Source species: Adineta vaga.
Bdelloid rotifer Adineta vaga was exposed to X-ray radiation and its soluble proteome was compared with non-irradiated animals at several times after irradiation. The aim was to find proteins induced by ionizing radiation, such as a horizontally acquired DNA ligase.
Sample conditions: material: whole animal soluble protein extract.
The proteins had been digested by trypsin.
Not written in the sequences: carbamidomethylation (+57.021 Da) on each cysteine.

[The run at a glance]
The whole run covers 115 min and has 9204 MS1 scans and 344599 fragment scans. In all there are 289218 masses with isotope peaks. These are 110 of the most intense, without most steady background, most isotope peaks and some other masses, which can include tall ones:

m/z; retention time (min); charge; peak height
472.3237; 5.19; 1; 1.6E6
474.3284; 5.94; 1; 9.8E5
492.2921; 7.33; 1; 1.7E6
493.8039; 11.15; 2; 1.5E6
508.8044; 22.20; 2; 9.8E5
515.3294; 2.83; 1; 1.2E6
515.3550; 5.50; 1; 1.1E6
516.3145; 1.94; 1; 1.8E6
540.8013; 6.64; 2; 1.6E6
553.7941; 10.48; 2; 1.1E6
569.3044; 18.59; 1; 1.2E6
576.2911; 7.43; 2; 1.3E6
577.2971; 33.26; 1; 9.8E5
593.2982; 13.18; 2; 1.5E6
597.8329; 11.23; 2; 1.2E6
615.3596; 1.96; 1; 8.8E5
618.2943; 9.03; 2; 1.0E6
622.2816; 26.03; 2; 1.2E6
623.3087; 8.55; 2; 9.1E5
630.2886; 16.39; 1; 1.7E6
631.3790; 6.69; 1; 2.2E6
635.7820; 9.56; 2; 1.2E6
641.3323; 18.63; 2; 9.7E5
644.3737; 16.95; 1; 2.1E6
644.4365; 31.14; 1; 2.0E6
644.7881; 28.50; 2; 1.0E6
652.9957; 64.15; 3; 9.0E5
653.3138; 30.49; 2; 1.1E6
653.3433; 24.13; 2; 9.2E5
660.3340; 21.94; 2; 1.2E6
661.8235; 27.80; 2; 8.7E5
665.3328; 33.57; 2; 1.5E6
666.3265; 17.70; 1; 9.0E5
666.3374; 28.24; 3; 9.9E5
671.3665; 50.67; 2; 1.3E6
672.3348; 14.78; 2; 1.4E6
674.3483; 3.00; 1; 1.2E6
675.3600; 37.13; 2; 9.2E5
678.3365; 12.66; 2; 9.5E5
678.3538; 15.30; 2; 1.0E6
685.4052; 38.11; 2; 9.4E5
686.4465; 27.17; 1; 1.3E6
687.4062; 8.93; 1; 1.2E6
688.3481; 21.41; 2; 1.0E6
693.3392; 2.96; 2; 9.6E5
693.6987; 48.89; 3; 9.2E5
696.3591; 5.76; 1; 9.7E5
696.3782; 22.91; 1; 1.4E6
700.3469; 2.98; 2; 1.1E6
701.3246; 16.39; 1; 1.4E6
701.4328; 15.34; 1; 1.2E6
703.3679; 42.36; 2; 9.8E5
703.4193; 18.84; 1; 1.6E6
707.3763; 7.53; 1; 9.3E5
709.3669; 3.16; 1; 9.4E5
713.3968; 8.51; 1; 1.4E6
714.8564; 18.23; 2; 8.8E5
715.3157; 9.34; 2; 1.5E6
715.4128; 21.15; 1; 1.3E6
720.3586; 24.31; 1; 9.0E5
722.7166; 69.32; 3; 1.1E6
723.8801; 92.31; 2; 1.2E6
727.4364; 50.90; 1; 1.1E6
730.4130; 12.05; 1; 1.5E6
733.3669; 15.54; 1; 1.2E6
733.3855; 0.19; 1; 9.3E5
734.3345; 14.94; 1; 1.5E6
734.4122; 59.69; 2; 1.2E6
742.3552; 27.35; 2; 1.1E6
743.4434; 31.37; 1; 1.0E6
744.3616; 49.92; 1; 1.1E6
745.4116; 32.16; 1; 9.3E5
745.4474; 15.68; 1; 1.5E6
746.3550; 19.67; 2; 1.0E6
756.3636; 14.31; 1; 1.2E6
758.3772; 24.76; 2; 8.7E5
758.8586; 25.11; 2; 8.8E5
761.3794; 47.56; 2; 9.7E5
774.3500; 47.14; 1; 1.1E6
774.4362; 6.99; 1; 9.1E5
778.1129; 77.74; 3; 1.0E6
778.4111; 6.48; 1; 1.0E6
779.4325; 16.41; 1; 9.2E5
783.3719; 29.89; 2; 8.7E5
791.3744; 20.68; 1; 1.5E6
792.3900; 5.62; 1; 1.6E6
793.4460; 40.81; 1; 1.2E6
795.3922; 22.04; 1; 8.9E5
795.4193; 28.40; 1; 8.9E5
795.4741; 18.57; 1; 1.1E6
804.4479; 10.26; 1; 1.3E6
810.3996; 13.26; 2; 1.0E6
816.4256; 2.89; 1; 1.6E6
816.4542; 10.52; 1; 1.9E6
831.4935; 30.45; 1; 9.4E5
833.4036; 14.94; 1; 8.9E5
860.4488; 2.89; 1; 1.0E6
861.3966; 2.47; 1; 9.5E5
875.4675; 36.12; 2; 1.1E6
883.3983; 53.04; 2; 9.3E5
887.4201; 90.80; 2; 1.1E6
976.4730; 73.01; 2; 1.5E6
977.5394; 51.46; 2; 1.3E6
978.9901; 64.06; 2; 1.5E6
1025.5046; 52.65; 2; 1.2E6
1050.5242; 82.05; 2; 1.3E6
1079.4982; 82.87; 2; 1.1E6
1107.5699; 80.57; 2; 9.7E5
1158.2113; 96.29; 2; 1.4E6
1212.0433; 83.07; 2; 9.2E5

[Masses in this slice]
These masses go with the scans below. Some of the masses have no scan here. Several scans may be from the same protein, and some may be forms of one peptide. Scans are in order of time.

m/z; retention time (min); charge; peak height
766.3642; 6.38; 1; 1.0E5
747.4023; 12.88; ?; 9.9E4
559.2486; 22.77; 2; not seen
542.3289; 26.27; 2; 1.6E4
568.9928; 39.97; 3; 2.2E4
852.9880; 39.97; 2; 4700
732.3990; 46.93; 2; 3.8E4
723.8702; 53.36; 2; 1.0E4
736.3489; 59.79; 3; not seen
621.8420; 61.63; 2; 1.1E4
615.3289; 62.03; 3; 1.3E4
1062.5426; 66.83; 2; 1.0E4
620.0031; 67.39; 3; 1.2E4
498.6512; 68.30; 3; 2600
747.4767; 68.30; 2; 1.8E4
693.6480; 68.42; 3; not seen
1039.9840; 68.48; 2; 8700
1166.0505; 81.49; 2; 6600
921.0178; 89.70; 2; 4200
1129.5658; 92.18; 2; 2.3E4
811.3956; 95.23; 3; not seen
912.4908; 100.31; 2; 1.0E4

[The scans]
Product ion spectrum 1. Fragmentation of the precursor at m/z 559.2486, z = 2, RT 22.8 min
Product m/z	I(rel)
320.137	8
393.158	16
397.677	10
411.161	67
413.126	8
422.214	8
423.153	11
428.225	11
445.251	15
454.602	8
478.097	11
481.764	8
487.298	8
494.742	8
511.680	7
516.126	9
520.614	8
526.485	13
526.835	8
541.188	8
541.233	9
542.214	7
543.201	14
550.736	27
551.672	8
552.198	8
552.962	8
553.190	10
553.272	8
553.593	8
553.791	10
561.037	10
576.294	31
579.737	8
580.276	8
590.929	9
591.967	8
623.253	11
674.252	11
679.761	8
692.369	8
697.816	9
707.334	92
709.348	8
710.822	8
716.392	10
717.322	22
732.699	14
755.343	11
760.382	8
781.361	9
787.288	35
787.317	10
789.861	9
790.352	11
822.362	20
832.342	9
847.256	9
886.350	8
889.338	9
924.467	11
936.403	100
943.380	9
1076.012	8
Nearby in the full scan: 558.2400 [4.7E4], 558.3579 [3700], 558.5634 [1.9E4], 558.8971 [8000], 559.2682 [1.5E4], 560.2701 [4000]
Rank 1: unassigned

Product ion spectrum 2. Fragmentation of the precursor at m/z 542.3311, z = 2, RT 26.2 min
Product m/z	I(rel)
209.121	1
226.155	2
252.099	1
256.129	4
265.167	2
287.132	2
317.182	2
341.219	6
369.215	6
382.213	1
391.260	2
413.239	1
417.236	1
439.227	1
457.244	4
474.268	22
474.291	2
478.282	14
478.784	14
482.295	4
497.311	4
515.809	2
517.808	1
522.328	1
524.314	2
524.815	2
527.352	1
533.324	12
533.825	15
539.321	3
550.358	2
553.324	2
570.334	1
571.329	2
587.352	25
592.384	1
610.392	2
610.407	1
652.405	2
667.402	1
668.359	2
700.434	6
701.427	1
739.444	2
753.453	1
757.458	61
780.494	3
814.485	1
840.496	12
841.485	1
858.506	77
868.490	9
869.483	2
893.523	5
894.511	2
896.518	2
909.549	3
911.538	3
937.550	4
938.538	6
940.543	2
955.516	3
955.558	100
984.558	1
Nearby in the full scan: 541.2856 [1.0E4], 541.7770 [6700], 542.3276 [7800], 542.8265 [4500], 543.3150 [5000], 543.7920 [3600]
Rank 1: KPTGLIGLER
Confidence: 99%
Protein: Uncharacterized protein (XAT740_LOCUS7361, A0A813YSD4, Adineta ricciae)
Assignments: 226.155: b2, 256.129: internal PTG, 287.132: y2-NH3, 341.219: internal GLIG, 369.215: internal PTGL, 413.239: internal IGLE, 457.244: y4-NH3, 474.268: y4, 478.282: y9++, 478.784: y9++ isotope, 482.295: internal PTGLI, 497.311: b5, 533.324: parent-H2O++, 533.825: parent-H2O++ isotope, 539.321: internal PTGLIG, 587.352: y5, 592.384: b6-H2O, 610.392: b6, 700.434: y6, 739.444: y7-H2O, 757.458: y7, 780.494: b8, 840.496: y8-H2O, 841.485: y8-NH3, 858.506: y8, 909.549: b9, 937.550: y9-H2O, 938.538: y9-NH3, 955.558: y9

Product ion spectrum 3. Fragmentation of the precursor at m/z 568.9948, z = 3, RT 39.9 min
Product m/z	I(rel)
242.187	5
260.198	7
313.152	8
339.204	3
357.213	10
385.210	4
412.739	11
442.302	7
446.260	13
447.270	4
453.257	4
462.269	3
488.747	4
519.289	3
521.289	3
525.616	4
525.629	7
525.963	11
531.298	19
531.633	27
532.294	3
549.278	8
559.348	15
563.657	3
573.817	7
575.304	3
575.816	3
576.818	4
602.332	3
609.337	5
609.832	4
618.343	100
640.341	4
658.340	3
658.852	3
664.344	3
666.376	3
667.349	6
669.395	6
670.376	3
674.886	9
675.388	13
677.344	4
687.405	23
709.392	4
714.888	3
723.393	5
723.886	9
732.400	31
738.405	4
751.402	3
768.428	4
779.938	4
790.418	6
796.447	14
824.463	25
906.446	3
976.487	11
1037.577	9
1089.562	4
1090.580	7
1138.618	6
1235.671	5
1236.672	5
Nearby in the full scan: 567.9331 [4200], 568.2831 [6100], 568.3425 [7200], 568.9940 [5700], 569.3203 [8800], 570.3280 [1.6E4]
Rank 1: IKDLPTNVHQLGELK
Confidence: 99%
Protein: Uncharacterized protein (XAT740_LOCUS7361, A0A813YSD4, Adineta ricciae)
Assignments: 242.187: b2, 260.198: y2, 313.152: internal PTN, 339.204: b3-H2O, 357.213: b3, 412.739: y7++, 446.260: y4, 462.269: y8++, 519.289: y9++, 531.298: y14+++, 531.633: y14+++ isotope, 549.278: internal PTNVH, 559.348: y5, 573.817: b10++, 609.337: y11-H2O++, 609.832: y11-NH3++, 618.343: y11++, 666.376: y12-NH3++, 669.395: y6-H2O, 670.376: y6-NH3, 674.886: y12++, 675.388: y12++ isotope, 687.405: y6, 714.888: b13-NH3++, 723.393: b13++, 723.886: y13-NH3++, 732.400: y13++, 779.938: b14++, 796.447: y14++, 824.463: y7, 1037.577: y9, 1138.618: y10, 1235.671: y11, 1236.672: y11 isotope

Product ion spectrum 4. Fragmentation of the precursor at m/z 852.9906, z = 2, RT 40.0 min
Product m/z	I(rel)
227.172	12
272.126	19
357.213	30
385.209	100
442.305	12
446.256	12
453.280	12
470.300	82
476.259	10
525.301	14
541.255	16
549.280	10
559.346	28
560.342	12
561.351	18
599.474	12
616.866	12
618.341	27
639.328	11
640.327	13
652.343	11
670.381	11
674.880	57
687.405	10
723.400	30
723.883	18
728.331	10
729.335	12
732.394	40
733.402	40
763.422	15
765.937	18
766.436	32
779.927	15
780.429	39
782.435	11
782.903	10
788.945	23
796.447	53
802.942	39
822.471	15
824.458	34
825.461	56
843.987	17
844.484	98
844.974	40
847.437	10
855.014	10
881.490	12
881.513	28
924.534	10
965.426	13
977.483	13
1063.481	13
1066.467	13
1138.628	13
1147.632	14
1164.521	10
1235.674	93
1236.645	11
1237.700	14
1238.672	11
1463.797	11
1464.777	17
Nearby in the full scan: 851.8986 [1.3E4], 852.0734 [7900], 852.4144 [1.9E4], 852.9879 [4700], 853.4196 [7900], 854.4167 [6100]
The same neutral mass as scan 3, in a different charge state and at about the same time. Recurring here: scan 3's y6, y7, y10, y11, y11++, y12++, y13++ and y14++.
Rank 1: IKDLPTNVHQLGELK
Confidence: 99%
Protein: Uncharacterized protein (XAT740_LOCUS7361, A0A813YSD4, Adineta ricciae)
Assignments: 357.213: b3, 442.305: a4, 446.256: y4, 470.300: b4, 549.280: internal PTNVH, 559.346: y5, 618.341: y11++, 670.381: y6-NH3, 674.880: y12++, 687.405: y6, 723.400: b13++, 723.883: y13-NH3++, 732.394: y13++, 779.927: b14++, 782.435: b7, 796.447: y14++, 824.458: y7, 843.987: parent-H2O++, 844.484: parent-NH3++, 881.513: b8, 1138.628: y10, 1235.674: y11, 1463.797: y13

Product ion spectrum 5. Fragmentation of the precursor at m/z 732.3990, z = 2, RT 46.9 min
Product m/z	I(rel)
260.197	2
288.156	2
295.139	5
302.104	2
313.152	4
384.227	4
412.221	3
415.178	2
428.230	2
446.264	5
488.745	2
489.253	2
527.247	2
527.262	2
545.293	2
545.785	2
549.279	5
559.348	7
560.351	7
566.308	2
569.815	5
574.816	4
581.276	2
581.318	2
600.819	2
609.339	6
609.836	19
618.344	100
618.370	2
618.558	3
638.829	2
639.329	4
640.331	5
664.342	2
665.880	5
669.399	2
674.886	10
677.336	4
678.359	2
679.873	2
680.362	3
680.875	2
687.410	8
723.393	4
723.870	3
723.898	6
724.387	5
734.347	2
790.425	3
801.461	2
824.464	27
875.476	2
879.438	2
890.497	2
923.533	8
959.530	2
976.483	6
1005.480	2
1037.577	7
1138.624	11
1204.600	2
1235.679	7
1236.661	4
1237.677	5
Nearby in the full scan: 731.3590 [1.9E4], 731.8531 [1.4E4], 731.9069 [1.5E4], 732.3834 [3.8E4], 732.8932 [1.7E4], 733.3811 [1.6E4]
Against scan 3, this peptide measures about 241.18 Da lighter. Shared peaks include scan 3's y5, y6, y7, y9, y10, y11, y11++ and y12++.
Rank 1: DLPTNVHQLGELK
Confidence: 99%
Protein: Uncharacterized protein (XAT740_LOCUS7361, A0A813YSD4, Adineta ricciae)
Assignments: 260.197: y2, 295.139: internal PTN-H2O, 313.152: internal PTN, 412.221: internal PTNV, 446.264: y4, 549.279: internal PTNVH, 559.348: y5, 569.815: y10++, 609.339: y11-H2O++, 609.836: y11-NH3++, 618.344: y11++, 640.331: b6, 665.880: y12-H2O++, 669.399: y6-H2O, 674.886: y12++, 677.336: internal PTNVHQ, 687.410: y6, 723.393: parent-H2O++, 723.898: parent-H2O++ isotope, 824.464: y7, 923.533: y8, 1037.577: y9, 1138.624: y10, 1204.600: b11, 1235.679: y11

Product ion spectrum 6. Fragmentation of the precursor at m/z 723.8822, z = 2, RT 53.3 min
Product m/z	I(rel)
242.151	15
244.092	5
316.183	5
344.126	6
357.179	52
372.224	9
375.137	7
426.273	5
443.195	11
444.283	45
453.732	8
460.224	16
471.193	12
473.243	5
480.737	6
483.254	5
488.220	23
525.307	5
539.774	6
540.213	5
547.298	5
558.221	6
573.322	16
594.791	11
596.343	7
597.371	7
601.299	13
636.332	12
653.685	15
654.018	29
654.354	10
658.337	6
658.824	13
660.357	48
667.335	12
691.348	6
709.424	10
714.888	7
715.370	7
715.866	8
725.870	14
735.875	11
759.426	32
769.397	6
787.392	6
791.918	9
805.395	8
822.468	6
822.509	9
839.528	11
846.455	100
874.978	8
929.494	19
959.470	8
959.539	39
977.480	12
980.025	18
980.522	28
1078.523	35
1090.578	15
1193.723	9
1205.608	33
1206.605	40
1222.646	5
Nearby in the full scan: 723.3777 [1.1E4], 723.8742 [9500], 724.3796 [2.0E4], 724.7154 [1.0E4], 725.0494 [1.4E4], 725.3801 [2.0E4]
Rank 1: LQDMLSVSEPISK
Confidence: 99%
Protein: a variant or close relative of Uncharacterized protein (XAT740_LOCUS7361, A0A813YSD4, Adineta ricciae)
Assignments: 242.151: b2, 244.092: internal QD, 357.179: b3, 426.273: y4-H2O, 444.283: y4, 460.224: a4, 471.193: b4-NH3, 488.220: b4, 573.322: y5, 594.791: y11-NH3++, 601.299: b5, 658.337: y12-H2O++, 658.824: y12-NH3++, 660.357: y6, 667.335: y12++, 715.370: parent-NH3++, 715.866: parent-NH3++ isotope, 759.426: y7, 769.397: b7-H2O, 787.392: b7, 846.455: y8, 959.539: y9, 1090.578: y10, 1205.608: y11, 1206.605: y11 isotope

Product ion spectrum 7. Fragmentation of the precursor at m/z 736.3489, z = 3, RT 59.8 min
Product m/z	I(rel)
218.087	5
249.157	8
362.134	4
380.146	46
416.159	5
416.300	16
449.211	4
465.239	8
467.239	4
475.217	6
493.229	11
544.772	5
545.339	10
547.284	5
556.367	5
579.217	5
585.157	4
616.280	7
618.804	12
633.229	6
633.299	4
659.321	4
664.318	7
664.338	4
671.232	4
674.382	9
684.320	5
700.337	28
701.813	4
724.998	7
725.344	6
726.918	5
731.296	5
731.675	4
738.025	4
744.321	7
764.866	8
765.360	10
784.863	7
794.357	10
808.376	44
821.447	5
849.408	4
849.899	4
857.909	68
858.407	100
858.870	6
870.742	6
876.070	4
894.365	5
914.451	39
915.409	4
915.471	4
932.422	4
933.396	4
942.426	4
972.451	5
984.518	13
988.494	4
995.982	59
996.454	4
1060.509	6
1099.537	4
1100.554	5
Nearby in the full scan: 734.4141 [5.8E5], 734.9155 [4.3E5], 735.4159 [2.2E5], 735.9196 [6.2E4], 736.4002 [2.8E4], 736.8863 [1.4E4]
Rank 1: SEYIVSEYHDYFEEIRK
Confidence: 99%
Protein: Uncharacterized protein (XAT740_LOCUS7361, A0A813YSD4, Adineta ricciae)
Assignments: 362.134: b3-H2O, 380.146: b3, 416.159: internal YHD, 416.300: y3, 475.217: b4-H2O, 493.229: b4, 545.339: y4, 579.217: internal YHDY, 618.804: y9++, 674.382: y5, 700.337: y10++, 764.866: y11++, 765.360: y11++ isotope, 808.376: b7, 821.447: y6, 849.408: y13-NH3++, 857.909: y13++, 858.407: y13++ isotope, 914.451: y14++, 984.518: y7, 995.982: y15++, 1060.509: y16++, 1099.537: y8

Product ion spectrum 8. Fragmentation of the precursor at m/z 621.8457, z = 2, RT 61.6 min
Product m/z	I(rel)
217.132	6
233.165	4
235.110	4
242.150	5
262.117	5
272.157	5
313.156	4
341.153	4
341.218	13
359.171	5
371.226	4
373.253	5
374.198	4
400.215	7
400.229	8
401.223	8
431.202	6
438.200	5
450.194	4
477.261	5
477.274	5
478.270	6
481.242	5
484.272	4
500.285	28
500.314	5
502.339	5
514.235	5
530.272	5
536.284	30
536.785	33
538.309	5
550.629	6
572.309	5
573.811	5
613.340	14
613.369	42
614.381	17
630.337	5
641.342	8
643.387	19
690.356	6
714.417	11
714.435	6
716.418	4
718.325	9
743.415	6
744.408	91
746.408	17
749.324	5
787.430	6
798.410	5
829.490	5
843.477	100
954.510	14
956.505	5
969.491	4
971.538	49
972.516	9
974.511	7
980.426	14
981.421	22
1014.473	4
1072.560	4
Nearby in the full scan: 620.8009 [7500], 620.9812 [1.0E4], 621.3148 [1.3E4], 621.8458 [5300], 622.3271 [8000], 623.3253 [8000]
Rank 1: SALQVMIEVPR
Confidence: 99%
Protein: Uncharacterized protein (XAT740_LOCUS7361, A0A813YSD4, Adineta ricciae)
Assignments: 242.150: internal LQ, 272.157: b3, 341.218: internal LQV, 400.215: b4, 477.261: y8-H2O++, 500.285: y4, 613.340: parent-NH3++, 613.369: y5, 630.337: b6, 743.415: b7, 744.408: y6, 843.477: y7, 954.510: b9-NH3, 971.538: b9

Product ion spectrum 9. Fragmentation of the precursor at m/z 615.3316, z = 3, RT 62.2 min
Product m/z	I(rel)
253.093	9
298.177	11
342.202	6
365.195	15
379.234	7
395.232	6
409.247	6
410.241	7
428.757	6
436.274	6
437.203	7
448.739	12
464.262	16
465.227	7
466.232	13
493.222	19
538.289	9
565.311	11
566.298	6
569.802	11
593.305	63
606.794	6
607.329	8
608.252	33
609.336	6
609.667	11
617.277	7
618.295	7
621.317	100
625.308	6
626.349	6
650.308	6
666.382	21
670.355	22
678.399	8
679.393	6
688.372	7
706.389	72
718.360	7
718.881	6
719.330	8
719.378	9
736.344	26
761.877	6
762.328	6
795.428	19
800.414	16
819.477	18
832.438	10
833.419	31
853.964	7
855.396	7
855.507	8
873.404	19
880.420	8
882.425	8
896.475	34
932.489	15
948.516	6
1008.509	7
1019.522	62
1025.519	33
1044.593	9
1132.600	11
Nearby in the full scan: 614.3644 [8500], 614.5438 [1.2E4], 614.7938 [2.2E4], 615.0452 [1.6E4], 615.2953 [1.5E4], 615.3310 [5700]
Rank 1: HNIVELIETEKEYVK
Confidence: 99%
Protein: a variant or close relative of Uncharacterized protein (XAT740_LOCUS7361, A0A813YSD4, Adineta ricciae)
Assignments: 342.202: internal IVE, 365.195: b3, 409.247: y3, 410.241: b7++, 448.739: y7++, 464.262: b4, 538.289: y4, 565.311: a5, 569.802: y9++, 593.305: b5, 609.336: parent-H2O+++, 609.667: parent-NH3+++, 626.349: y10++, 666.382: y5, 678.399: a6, 688.372: b6-H2O, 706.389: b6, 795.428: y6, 819.477: b7, 853.964: y14++, 896.475: y7, 948.516: b8, 1025.519: y8

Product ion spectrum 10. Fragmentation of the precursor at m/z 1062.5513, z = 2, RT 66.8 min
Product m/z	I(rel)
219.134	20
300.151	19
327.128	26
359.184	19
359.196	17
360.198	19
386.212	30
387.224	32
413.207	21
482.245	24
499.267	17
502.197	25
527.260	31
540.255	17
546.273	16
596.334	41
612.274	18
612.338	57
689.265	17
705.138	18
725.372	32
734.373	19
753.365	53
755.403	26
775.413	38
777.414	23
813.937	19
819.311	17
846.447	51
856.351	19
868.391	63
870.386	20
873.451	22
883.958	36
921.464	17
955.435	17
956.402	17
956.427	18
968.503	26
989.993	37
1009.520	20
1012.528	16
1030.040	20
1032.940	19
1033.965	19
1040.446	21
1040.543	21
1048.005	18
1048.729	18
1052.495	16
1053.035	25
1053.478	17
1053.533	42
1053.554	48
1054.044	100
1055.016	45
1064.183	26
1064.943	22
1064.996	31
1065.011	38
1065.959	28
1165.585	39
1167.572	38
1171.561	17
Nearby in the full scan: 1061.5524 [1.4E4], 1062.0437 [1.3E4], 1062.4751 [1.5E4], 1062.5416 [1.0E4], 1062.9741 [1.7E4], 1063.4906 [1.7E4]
Rank 1: unassigned

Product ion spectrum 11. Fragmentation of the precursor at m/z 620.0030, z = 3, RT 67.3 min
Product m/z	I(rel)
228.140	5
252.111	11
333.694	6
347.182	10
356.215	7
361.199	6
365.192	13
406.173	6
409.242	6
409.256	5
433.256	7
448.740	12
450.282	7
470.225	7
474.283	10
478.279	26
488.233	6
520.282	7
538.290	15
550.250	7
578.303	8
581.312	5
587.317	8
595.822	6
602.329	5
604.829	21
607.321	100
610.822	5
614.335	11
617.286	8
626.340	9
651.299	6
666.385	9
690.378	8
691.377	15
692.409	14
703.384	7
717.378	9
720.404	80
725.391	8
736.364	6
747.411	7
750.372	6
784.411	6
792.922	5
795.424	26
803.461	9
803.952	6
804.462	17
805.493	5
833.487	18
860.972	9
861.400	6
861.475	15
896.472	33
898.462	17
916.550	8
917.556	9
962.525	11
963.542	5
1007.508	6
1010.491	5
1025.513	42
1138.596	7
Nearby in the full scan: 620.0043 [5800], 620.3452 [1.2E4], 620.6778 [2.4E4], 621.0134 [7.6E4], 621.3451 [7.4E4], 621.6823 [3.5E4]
Rank 1: HNIIELIETEKEYVK
Confidence: 99%
Protein: Uncharacterized protein (XAT740_LOCUS7361, A0A813YSD4, Adineta ricciae)
Assignments: 252.111: b2, 333.694: y5++, 347.182: b3-H2O, 356.215: internal IIE, 365.192: b3, 409.242: y3, 448.740: y7++, 450.282: a4, 478.279: b4, 488.233: internal ETEK, 520.282: y4-H2O, 538.290: y4, 550.250: internal EKEY, 607.321: b5, 614.335: parent-NH3+++, 626.340: y10++, 666.385: y5, 692.409: a6, 703.384: b6-NH3, 720.404: b6, 725.391: b12++, 747.411: y12++, 795.424: y6, 803.952: y13++, 805.493: a7, 833.487: b7, 860.972: y14++, 861.475: y14++ isotope, 896.472: y7, 962.525: b8, 1007.508: y8-H2O, 1025.513: y8, 1138.596: y9

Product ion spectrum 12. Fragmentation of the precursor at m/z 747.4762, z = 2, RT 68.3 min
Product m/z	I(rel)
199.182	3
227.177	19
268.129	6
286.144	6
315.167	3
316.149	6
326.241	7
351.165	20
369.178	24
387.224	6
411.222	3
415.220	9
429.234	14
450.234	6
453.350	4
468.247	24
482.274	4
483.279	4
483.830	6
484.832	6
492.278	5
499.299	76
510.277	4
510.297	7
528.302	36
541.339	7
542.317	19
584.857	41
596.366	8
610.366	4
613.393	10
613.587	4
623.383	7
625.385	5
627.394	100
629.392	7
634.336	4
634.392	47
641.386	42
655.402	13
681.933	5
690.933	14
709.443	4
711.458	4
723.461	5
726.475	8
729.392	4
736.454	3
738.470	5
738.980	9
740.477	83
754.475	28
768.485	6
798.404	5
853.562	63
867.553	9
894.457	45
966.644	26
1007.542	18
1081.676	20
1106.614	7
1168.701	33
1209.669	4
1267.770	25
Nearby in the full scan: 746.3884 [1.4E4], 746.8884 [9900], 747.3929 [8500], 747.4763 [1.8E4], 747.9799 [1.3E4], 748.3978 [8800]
Rank 1: LLVSDLLIKPVQR
Confidence: 99%
Protein: Uncharacterized protein (XAT740_LOCUS7361, A0A813YSD4, Adineta ricciae)
Assignments: 199.182: a2, 227.177: b2, 316.149: internal SDL, 326.241: b3, 415.220: internal LVSD, 429.234: internal SDLL, 482.274: y4-NH3, 483.830: y8++, 499.299: y4, 510.297: b5-H2O, 528.302: b5, 541.339: y9++, 584.857: y10++, 610.366: y5-NH3, 613.393: a6, 623.383: b6-H2O, 625.385: y11-H2O++, 627.394: y5, 634.392: y11++, 641.386: b6, 681.933: y12-H2O++, 690.933: y12++, 723.461: y6-NH3, 726.475: a7, 736.454: b7-H2O, 738.470: parent-H2O++, 740.477: y6, 754.475: b7, 853.562: y7, 867.553: b8, 966.644: y8, 1081.676: y9, 1168.701: y10, 1267.770: y11

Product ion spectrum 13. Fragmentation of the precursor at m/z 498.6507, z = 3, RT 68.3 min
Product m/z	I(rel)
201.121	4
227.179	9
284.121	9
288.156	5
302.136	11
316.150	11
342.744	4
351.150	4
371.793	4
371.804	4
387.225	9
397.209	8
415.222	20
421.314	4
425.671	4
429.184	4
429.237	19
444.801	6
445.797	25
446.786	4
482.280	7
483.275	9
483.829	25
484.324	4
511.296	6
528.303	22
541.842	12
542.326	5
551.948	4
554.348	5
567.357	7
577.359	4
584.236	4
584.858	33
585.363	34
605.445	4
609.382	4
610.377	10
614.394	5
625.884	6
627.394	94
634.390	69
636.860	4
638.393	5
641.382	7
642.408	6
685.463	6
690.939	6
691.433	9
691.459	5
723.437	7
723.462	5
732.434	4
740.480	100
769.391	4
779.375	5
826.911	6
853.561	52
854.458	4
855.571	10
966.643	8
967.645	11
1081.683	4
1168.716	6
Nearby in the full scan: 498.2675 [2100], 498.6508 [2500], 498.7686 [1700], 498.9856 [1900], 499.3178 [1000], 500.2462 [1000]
Same neutral mass as scan 12, in a different charge state and at about the same time. The peaks in common include that scan's y7, y8, y8++, y9, y10, y10++, y11++ and y12++.
Rank 1: LLVSDLLIKPVQR
Confidence: 99%
Protein: Uncharacterized protein (XAT740_LOCUS7361, A0A813YSD4, Adineta ricciae)
Assignments: 227.179: b2, 302.136: internal VSD, 316.150: internal SDL, 415.222: internal LVSD, 429.237: internal SDLL, 482.280: y4-NH3, 483.829: y8++, 528.303: b5, 584.858: y10++, 585.363: y10++ isotope, 610.377: y5-NH3, 625.884: y11-NH3++, 627.394: y5, 634.390: y11++, 641.382: b6, 690.939: y12++, 723.462: y6-NH3, 740.480: y6, 853.561: y7, 966.643: y8, 1081.683: y9, 1168.716: y10

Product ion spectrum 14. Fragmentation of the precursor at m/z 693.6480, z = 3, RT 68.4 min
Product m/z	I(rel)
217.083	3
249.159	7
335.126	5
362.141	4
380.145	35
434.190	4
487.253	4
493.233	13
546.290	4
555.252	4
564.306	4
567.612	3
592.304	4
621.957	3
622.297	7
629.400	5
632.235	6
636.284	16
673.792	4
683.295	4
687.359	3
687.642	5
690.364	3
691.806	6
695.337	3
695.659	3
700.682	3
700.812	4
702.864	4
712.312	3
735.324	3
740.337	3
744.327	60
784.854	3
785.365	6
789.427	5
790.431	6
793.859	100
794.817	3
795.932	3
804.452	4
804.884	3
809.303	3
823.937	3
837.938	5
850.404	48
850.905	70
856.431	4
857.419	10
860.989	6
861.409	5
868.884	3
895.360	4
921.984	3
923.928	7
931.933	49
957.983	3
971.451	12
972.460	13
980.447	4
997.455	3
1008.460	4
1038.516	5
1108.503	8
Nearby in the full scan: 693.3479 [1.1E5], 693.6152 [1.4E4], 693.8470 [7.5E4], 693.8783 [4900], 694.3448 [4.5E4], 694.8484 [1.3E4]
Relative to scan 7, the neutral mass is about 128.10 Da lighter. Recurring here: that scan's b3 and b4. Shifted by that mass, divided by the ion's charge: scan 7's y5 to 546.290 (y4 here), y7 to 856.431 (y6 here), y10++ to 636.284 (y9++ here), y11++ to 700.812 (y10++ here), y13++ to 793.859 (y12++ here).
Rank 1: SEYIVSEYHDYFEEIR
Confidence: 99%
Protein: Uncharacterized protein (XAT740_LOCUS7361, A0A813YSD4, Adineta ricciae)
Assignments: 217.083: b2, 362.141: b3-H2O, 380.145: b3, 493.233: b4, 546.290: y4, 564.306: a5, 592.304: b5, 636.284: y9++, 687.642: parent-H2O+++, 691.806: y10-H2O++, 700.812: y10++, 735.324: y11-H2O++, 744.327: y11++, 784.854: y12-H2O++, 793.859: y12++, 850.404: y13++, 850.905: y13++ isotope, 856.431: y6, 931.933: y14++, 971.451: b8, 972.460: b8 isotope, 1108.503: b9

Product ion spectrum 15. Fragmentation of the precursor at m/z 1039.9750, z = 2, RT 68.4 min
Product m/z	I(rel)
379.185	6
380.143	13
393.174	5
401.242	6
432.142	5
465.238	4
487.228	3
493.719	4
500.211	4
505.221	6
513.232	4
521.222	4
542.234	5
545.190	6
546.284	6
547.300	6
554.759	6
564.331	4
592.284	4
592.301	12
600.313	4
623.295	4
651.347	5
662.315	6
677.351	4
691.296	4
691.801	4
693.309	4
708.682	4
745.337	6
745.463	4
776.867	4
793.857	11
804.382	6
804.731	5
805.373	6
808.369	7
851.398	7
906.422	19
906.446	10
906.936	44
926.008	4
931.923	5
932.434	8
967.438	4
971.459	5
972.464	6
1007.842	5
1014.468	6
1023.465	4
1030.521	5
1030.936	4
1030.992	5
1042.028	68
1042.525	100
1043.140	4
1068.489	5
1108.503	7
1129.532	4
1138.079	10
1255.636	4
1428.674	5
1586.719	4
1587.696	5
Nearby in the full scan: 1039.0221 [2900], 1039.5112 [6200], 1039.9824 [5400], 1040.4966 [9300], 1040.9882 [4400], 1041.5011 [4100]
The same neutral mass as scan 14, at another charge and at about the same time. Recurring here: that scan's b3, b5, b9, y4, y12++ and y14++.
Rank 1: SEYIVSEYHDYFEEIR
Confidence: 90%
Protein: Uncharacterized protein (XAT740_LOCUS7361, A0A813YSD4, Adineta ricciae)
Assignments: 380.143: b3, 546.284: y4, 554.759: b9++, 592.301: b5, 691.801: y10-H2O++, 793.857: y12++, 808.369: b7, 931.923: y14++, 971.459: y7, 1108.503: b9, 1586.719: y12

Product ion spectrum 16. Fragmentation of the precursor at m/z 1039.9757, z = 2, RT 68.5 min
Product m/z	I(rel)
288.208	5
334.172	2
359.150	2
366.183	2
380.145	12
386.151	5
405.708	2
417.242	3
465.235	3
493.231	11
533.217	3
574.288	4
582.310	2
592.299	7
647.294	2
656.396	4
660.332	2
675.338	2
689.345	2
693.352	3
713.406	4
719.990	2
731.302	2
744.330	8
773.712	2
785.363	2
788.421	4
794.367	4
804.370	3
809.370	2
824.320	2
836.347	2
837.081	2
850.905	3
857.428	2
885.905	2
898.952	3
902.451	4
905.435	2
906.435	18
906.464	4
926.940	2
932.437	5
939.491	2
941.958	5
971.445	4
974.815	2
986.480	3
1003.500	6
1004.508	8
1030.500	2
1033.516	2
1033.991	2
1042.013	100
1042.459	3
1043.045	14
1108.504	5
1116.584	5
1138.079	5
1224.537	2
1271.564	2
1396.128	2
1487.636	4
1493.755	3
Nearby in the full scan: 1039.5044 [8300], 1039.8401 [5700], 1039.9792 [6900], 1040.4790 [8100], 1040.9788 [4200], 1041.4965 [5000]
Same precursor as scan 15 and at about the same time. Recurring here: that scan's b3, b5 and b9.
Rank 1: SEYIVSEYHDYFEEIR
Confidence: 99%
Protein: Uncharacterized protein (XAT740_LOCUS7361, A0A813YSD4, Adineta ricciae)
Assignments: 288.208: y2, 380.145: b3, 417.242: y3, 465.235: a4, 493.231: b4, 574.288: b5-H2O, 592.299: b5, 675.338: y5-H2O, 693.352: y5, 744.330: y11++, 971.445: b8, 1108.504: b9, 1271.564: y9, 1487.636: y11

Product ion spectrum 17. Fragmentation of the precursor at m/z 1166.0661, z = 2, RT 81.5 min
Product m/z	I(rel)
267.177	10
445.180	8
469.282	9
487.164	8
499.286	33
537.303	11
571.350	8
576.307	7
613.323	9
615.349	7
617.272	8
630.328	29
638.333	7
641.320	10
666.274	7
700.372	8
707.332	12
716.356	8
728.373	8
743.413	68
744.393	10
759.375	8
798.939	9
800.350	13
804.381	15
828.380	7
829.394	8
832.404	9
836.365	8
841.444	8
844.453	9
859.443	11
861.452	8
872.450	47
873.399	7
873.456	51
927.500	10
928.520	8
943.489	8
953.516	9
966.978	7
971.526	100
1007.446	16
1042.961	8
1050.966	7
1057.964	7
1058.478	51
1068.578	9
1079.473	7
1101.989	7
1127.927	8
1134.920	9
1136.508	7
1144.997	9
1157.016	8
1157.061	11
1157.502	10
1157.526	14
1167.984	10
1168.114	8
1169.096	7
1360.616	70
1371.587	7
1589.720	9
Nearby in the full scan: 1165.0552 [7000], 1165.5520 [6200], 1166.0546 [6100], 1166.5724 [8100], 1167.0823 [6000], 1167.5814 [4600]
Rank 1: SALQVMIEVPQQANDMMNVGR
Confidence: 90%
Protein: a variant or close relative of Uncharacterized protein (XAT740_LOCUS7361, A0A813YSD4, Adineta ricciae)
Assignments: 499.286: b5, 630.328: b6, 707.332: y6, 743.413: b7, 872.450: b8, 873.456: b8 isotope, 953.516: b9-H2O, 971.526: b9, 1007.446: y9, 1068.578: b10, 1157.061: parent-H2O++, 1360.616: y12

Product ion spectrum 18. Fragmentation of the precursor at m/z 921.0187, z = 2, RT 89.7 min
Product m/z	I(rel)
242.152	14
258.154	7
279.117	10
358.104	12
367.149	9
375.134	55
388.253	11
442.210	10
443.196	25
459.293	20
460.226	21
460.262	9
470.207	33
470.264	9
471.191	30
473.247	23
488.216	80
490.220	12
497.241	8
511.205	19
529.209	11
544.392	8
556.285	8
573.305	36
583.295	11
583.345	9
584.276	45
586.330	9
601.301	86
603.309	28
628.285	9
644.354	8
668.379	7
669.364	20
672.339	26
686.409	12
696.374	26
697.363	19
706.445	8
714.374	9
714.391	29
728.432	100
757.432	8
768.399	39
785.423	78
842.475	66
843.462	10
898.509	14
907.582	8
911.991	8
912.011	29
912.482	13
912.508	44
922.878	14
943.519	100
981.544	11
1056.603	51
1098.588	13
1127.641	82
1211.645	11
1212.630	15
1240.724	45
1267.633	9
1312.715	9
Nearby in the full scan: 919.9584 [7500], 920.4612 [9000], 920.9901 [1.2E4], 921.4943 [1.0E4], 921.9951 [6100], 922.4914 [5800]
Rank 1: QMDLIIALTNPTAALQK
Confidence: 99%
Protein: Uncharacterized protein (XAT740_LOCUS7361, A0A813YSD4, Adineta ricciae)
Assignments: 242.152: internal LQ, 358.104: b3-NH3, 375.134: b3, 388.253: y3, 459.293: y4, 460.226: a4, 470.207: b4-H2O, 471.191: b4-NH3, 488.216: b4, 573.305: a5, 583.295: b5-H2O, 584.276: b5-NH3, 601.301: b5, 696.374: b6-H2O, 697.363: b6-NH3, 714.391: b6, 728.432: y7, 757.432: a7, 768.399: b7-NH3, 785.423: b7, 842.475: y8, 898.509: b8, 912.011: parent-H2O++, 912.508: parent-NH3++, 943.519: y9, 981.544: b9-H2O, 1056.603: y10, 1127.641: y11, 1240.724: y12

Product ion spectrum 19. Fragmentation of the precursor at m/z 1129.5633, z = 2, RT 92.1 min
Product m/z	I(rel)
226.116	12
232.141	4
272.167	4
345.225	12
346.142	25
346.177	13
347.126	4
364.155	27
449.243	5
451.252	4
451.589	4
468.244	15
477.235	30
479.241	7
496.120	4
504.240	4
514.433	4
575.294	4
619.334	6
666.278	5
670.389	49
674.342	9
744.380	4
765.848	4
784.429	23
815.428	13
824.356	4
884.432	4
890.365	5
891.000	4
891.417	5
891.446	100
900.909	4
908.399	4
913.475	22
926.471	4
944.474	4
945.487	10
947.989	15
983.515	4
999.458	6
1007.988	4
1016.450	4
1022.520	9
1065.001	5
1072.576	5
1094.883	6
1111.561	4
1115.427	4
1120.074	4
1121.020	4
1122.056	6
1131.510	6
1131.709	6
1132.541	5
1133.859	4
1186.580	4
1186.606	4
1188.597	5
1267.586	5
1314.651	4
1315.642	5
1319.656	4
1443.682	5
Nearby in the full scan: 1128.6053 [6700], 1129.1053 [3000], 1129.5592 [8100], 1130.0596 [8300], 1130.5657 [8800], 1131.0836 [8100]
Rank 1: DTFLPQLEQCIENPDILGR
Confidence: 99%
Protein: Uncharacterized protein (XAT740_LOCUS7361, A0A813YSD4, Adineta ricciae)
Assignments: 232.141: y2, 345.225: y3, 346.142: b3-H2O, 364.155: b3, 449.243: a4, 468.244: internal PQLE, 477.235: b4, 670.389: y6, 784.429: y7, 815.428: b7, 891.446: y15++, 913.475: y8, 926.471: b8-H2O, 944.474: b8, 947.989: y16++, 1186.580: y10, 1314.651: y11, 1443.682: y12

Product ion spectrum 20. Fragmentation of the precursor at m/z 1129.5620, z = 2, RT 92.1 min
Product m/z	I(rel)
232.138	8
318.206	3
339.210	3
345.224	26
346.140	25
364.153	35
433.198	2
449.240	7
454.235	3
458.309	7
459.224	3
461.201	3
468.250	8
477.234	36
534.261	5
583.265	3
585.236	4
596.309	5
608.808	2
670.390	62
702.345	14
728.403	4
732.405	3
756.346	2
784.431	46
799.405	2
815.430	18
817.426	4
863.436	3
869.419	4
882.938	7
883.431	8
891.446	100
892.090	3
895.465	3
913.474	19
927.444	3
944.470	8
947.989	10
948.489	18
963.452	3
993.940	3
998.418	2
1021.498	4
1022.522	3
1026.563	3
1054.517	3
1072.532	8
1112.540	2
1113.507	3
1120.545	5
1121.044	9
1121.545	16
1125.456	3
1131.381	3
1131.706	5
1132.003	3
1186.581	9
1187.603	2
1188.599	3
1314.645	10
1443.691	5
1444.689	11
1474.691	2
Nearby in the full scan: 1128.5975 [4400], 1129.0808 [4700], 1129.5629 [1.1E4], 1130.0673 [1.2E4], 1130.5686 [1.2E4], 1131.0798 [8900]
The same precursor as scan 19 and at about the same time. Shared peaks include scan 19's y6, y7, y8, y10, y11, y12, y15++ and y16++.
Rank 1: DTFLPQLEQCIENPDILGR
Confidence: 99%
Protein: Uncharacterized protein (XAT740_LOCUS7361, A0A813YSD4, Adineta ricciae)
Assignments: 232.138: y2, 345.224: y3, 346.140: b3-H2O, 364.153: b3, 449.240: a4, 458.309: y4, 459.224: b4-H2O, 477.234: b4, 670.390: y6, 702.345: b6, 784.431: y7, 815.430: b7, 882.938: y15-NH3++, 891.446: y15++, 895.465: y8-H2O, 913.474: y8, 927.444: b8-NH3, 944.470: b8, 947.989: y16++, 948.489: y16++ isotope, 1026.563: y9, 1054.517: b9-H2O, 1072.532: b9, 1120.545: parent-H2O++, 1121.044: parent-NH3++, 1121.545: parent-NH3++ isotope, 1186.581: y10, 1314.645: y11, 1443.691: y12, 1474.691: b12

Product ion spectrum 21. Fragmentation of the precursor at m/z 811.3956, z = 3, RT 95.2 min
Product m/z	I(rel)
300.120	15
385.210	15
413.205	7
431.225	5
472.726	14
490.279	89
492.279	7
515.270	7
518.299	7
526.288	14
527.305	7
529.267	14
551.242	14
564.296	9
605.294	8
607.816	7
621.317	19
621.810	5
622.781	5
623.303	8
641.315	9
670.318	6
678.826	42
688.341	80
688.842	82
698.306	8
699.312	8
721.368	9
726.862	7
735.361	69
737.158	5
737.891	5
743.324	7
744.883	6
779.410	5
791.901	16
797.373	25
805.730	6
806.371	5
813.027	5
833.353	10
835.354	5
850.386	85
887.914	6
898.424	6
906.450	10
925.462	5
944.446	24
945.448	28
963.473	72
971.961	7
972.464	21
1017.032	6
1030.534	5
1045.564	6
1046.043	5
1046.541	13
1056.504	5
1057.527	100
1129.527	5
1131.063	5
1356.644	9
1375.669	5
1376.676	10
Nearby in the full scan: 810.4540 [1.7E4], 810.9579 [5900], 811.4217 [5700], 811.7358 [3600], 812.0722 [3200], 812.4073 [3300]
Rank 1: GPCVHFVFIPSDILDNMPAFR
Confidence: 90%
Protein: ADP-ribosylhydrolase ARH1 (EDS130_LOCUS26291, A0A816A8Y0, Adineta ricciae)
Assignments: 300.120: internal PSD, 413.205: internal IPSD, 472.726: b8++, 490.279: y4, 526.288: internal PSDIL, 529.267: b9++, 551.242: b5, 621.317: y5, 641.315: internal PSDILD, 670.318: a6, 678.826: b12++, 688.341: y12++, 688.842: y12++ isotope, 698.306: b6, 735.361: y6, 744.883: y13++, 791.901: b14++, 797.373: b7, 805.730: parent-NH3+++, 833.353: y7-NH3, 850.386: y7, 906.450: b16++, 944.446: b8, 945.448: y8-H2O, 963.473: y8, 971.961: b17++, 1057.527: b9, 1129.527: b20++, 1131.063: y19-NH3++, 1356.644: b12, 1375.669: y12

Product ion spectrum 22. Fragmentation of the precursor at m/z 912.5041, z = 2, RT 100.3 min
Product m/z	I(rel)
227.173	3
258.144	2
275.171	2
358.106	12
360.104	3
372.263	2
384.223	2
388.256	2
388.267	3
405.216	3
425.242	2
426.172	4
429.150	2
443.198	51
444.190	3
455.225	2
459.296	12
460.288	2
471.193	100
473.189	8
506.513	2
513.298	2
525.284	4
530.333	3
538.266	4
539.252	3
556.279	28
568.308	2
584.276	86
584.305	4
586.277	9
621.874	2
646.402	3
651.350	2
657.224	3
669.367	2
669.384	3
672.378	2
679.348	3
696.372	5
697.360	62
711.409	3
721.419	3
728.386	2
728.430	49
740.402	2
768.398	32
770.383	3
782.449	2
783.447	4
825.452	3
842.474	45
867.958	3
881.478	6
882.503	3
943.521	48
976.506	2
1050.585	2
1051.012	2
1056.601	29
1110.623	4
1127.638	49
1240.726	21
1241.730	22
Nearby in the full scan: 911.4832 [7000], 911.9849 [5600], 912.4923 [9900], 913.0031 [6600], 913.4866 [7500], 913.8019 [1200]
Against scan 18, this peptide measures about 17.03 Da lighter. The peaks in common include that scan's y3, y4, y7, y8, y9, y10, y11 and y12. Moved by the same mass: scan 18's b3 to 358.106, b4 to 471.193, b5 to 584.276, b6 to 697.360, b7 to 768.398.
Rank 1: (-17.03)-QMDLIIALTNPTAALQK
Confidence: 99%
Protein: Uncharacterized protein (XAT740_LOCUS7361, A0A813YSD4, Adineta ricciae)
Assignments: 227.173: internal LI, 258.144: y2-NH3, 275.171: y2, 358.106: b3, 384.223: internal AALQ, 388.256: y3, 443.198: a4, 459.296: y4, 471.193: b4, 513.298: y5-NH3, 530.333: y5, 556.279: a5, 584.276: b5, 669.367: a6, 679.348: b6-H2O, 697.360: b6, 711.409: y7-NH3, 728.430: y7, 740.402: a7, 768.398: b7, 782.449: y15-H2O++, 825.452: y8-NH3, 842.474: y8, 881.478: b8, 943.521: y9, 1056.601: y10, 1110.623: y11-NH3, 1127.638: y11, 1240.726: y12, 1241.730: y12 isotope

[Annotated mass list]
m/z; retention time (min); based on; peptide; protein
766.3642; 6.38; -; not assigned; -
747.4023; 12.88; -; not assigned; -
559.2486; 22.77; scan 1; not assigned; -
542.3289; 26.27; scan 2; KPTGLIGLER; Uncharacterized protein (A0A813YSD4)
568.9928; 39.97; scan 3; IKDLPTNVHQLGELK; Uncharacterized protein (A0A813YSD4)
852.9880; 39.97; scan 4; IKDLPTNVHQLGELK; Uncharacterized protein (A0A813YSD4)
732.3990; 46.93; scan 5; DLPTNVHQLGELK; Uncharacterized protein (A0A813YSD4)
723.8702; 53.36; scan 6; LQDMLSVSEPISK; a variant or close relative of Uncharacterized protein (A0A813YSD4)
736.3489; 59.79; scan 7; SEYIVSEYHDYFEEIRK; Uncharacterized protein (A0A813YSD4)
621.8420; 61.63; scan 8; SALQVMIEVPR; Uncharacterized protein (A0A813YSD4)
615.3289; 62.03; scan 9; HNIVELIETEKEYVK; a variant or close relative of Uncharacterized protein (A0A813YSD4)
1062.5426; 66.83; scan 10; not assigned; -
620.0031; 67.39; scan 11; HNIIELIETEKEYVK; Uncharacterized protein (A0A813YSD4)
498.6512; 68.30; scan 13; LLVSDLLIKPVQR; Uncharacterized protein (A0A813YSD4)
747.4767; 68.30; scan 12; LLVSDLLIKPVQR; Uncharacterized protein (A0A813YSD4)
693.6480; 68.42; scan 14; SEYIVSEYHDYFEEIR; Uncharacterized protein (A0A813YSD4)
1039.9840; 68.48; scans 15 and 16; SEYIVSEYHDYFEEIR; Uncharacterized protein (A0A813YSD4)
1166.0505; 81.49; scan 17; SALQVMIEVPQQANDMMNVGR; a variant or close relative of Uncharacterized protein (A0A813YSD4)
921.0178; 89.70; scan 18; QMDLIIALTNPTAALQK; Uncharacterized protein (A0A813YSD4)
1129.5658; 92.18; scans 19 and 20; DTFLPQLEQCIENPDILGR; Uncharacterized protein (A0A813YSD4)
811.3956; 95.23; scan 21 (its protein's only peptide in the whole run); GPCVHFVFIPSDILDNMPAFR; ADP-ribosylhydrolase ARH1 (A0A816A8Y0) (rests on one peptide)
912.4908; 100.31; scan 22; (-17.03)-QMDLIIALTNPTAALQK; Uncharacterized protein (A0A813YSD4)

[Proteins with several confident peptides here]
- Scans 2, 3, 4, 5, 6, 7, 8, 9, 11, 12, 13, 14, 15, 16, 17, 18, 19, 20 and 22: 13 peptides of Uncharacterized protein (XAT740_LOCUS7361, A0A813YSD4, Adineta ricciae) or of its close relatives.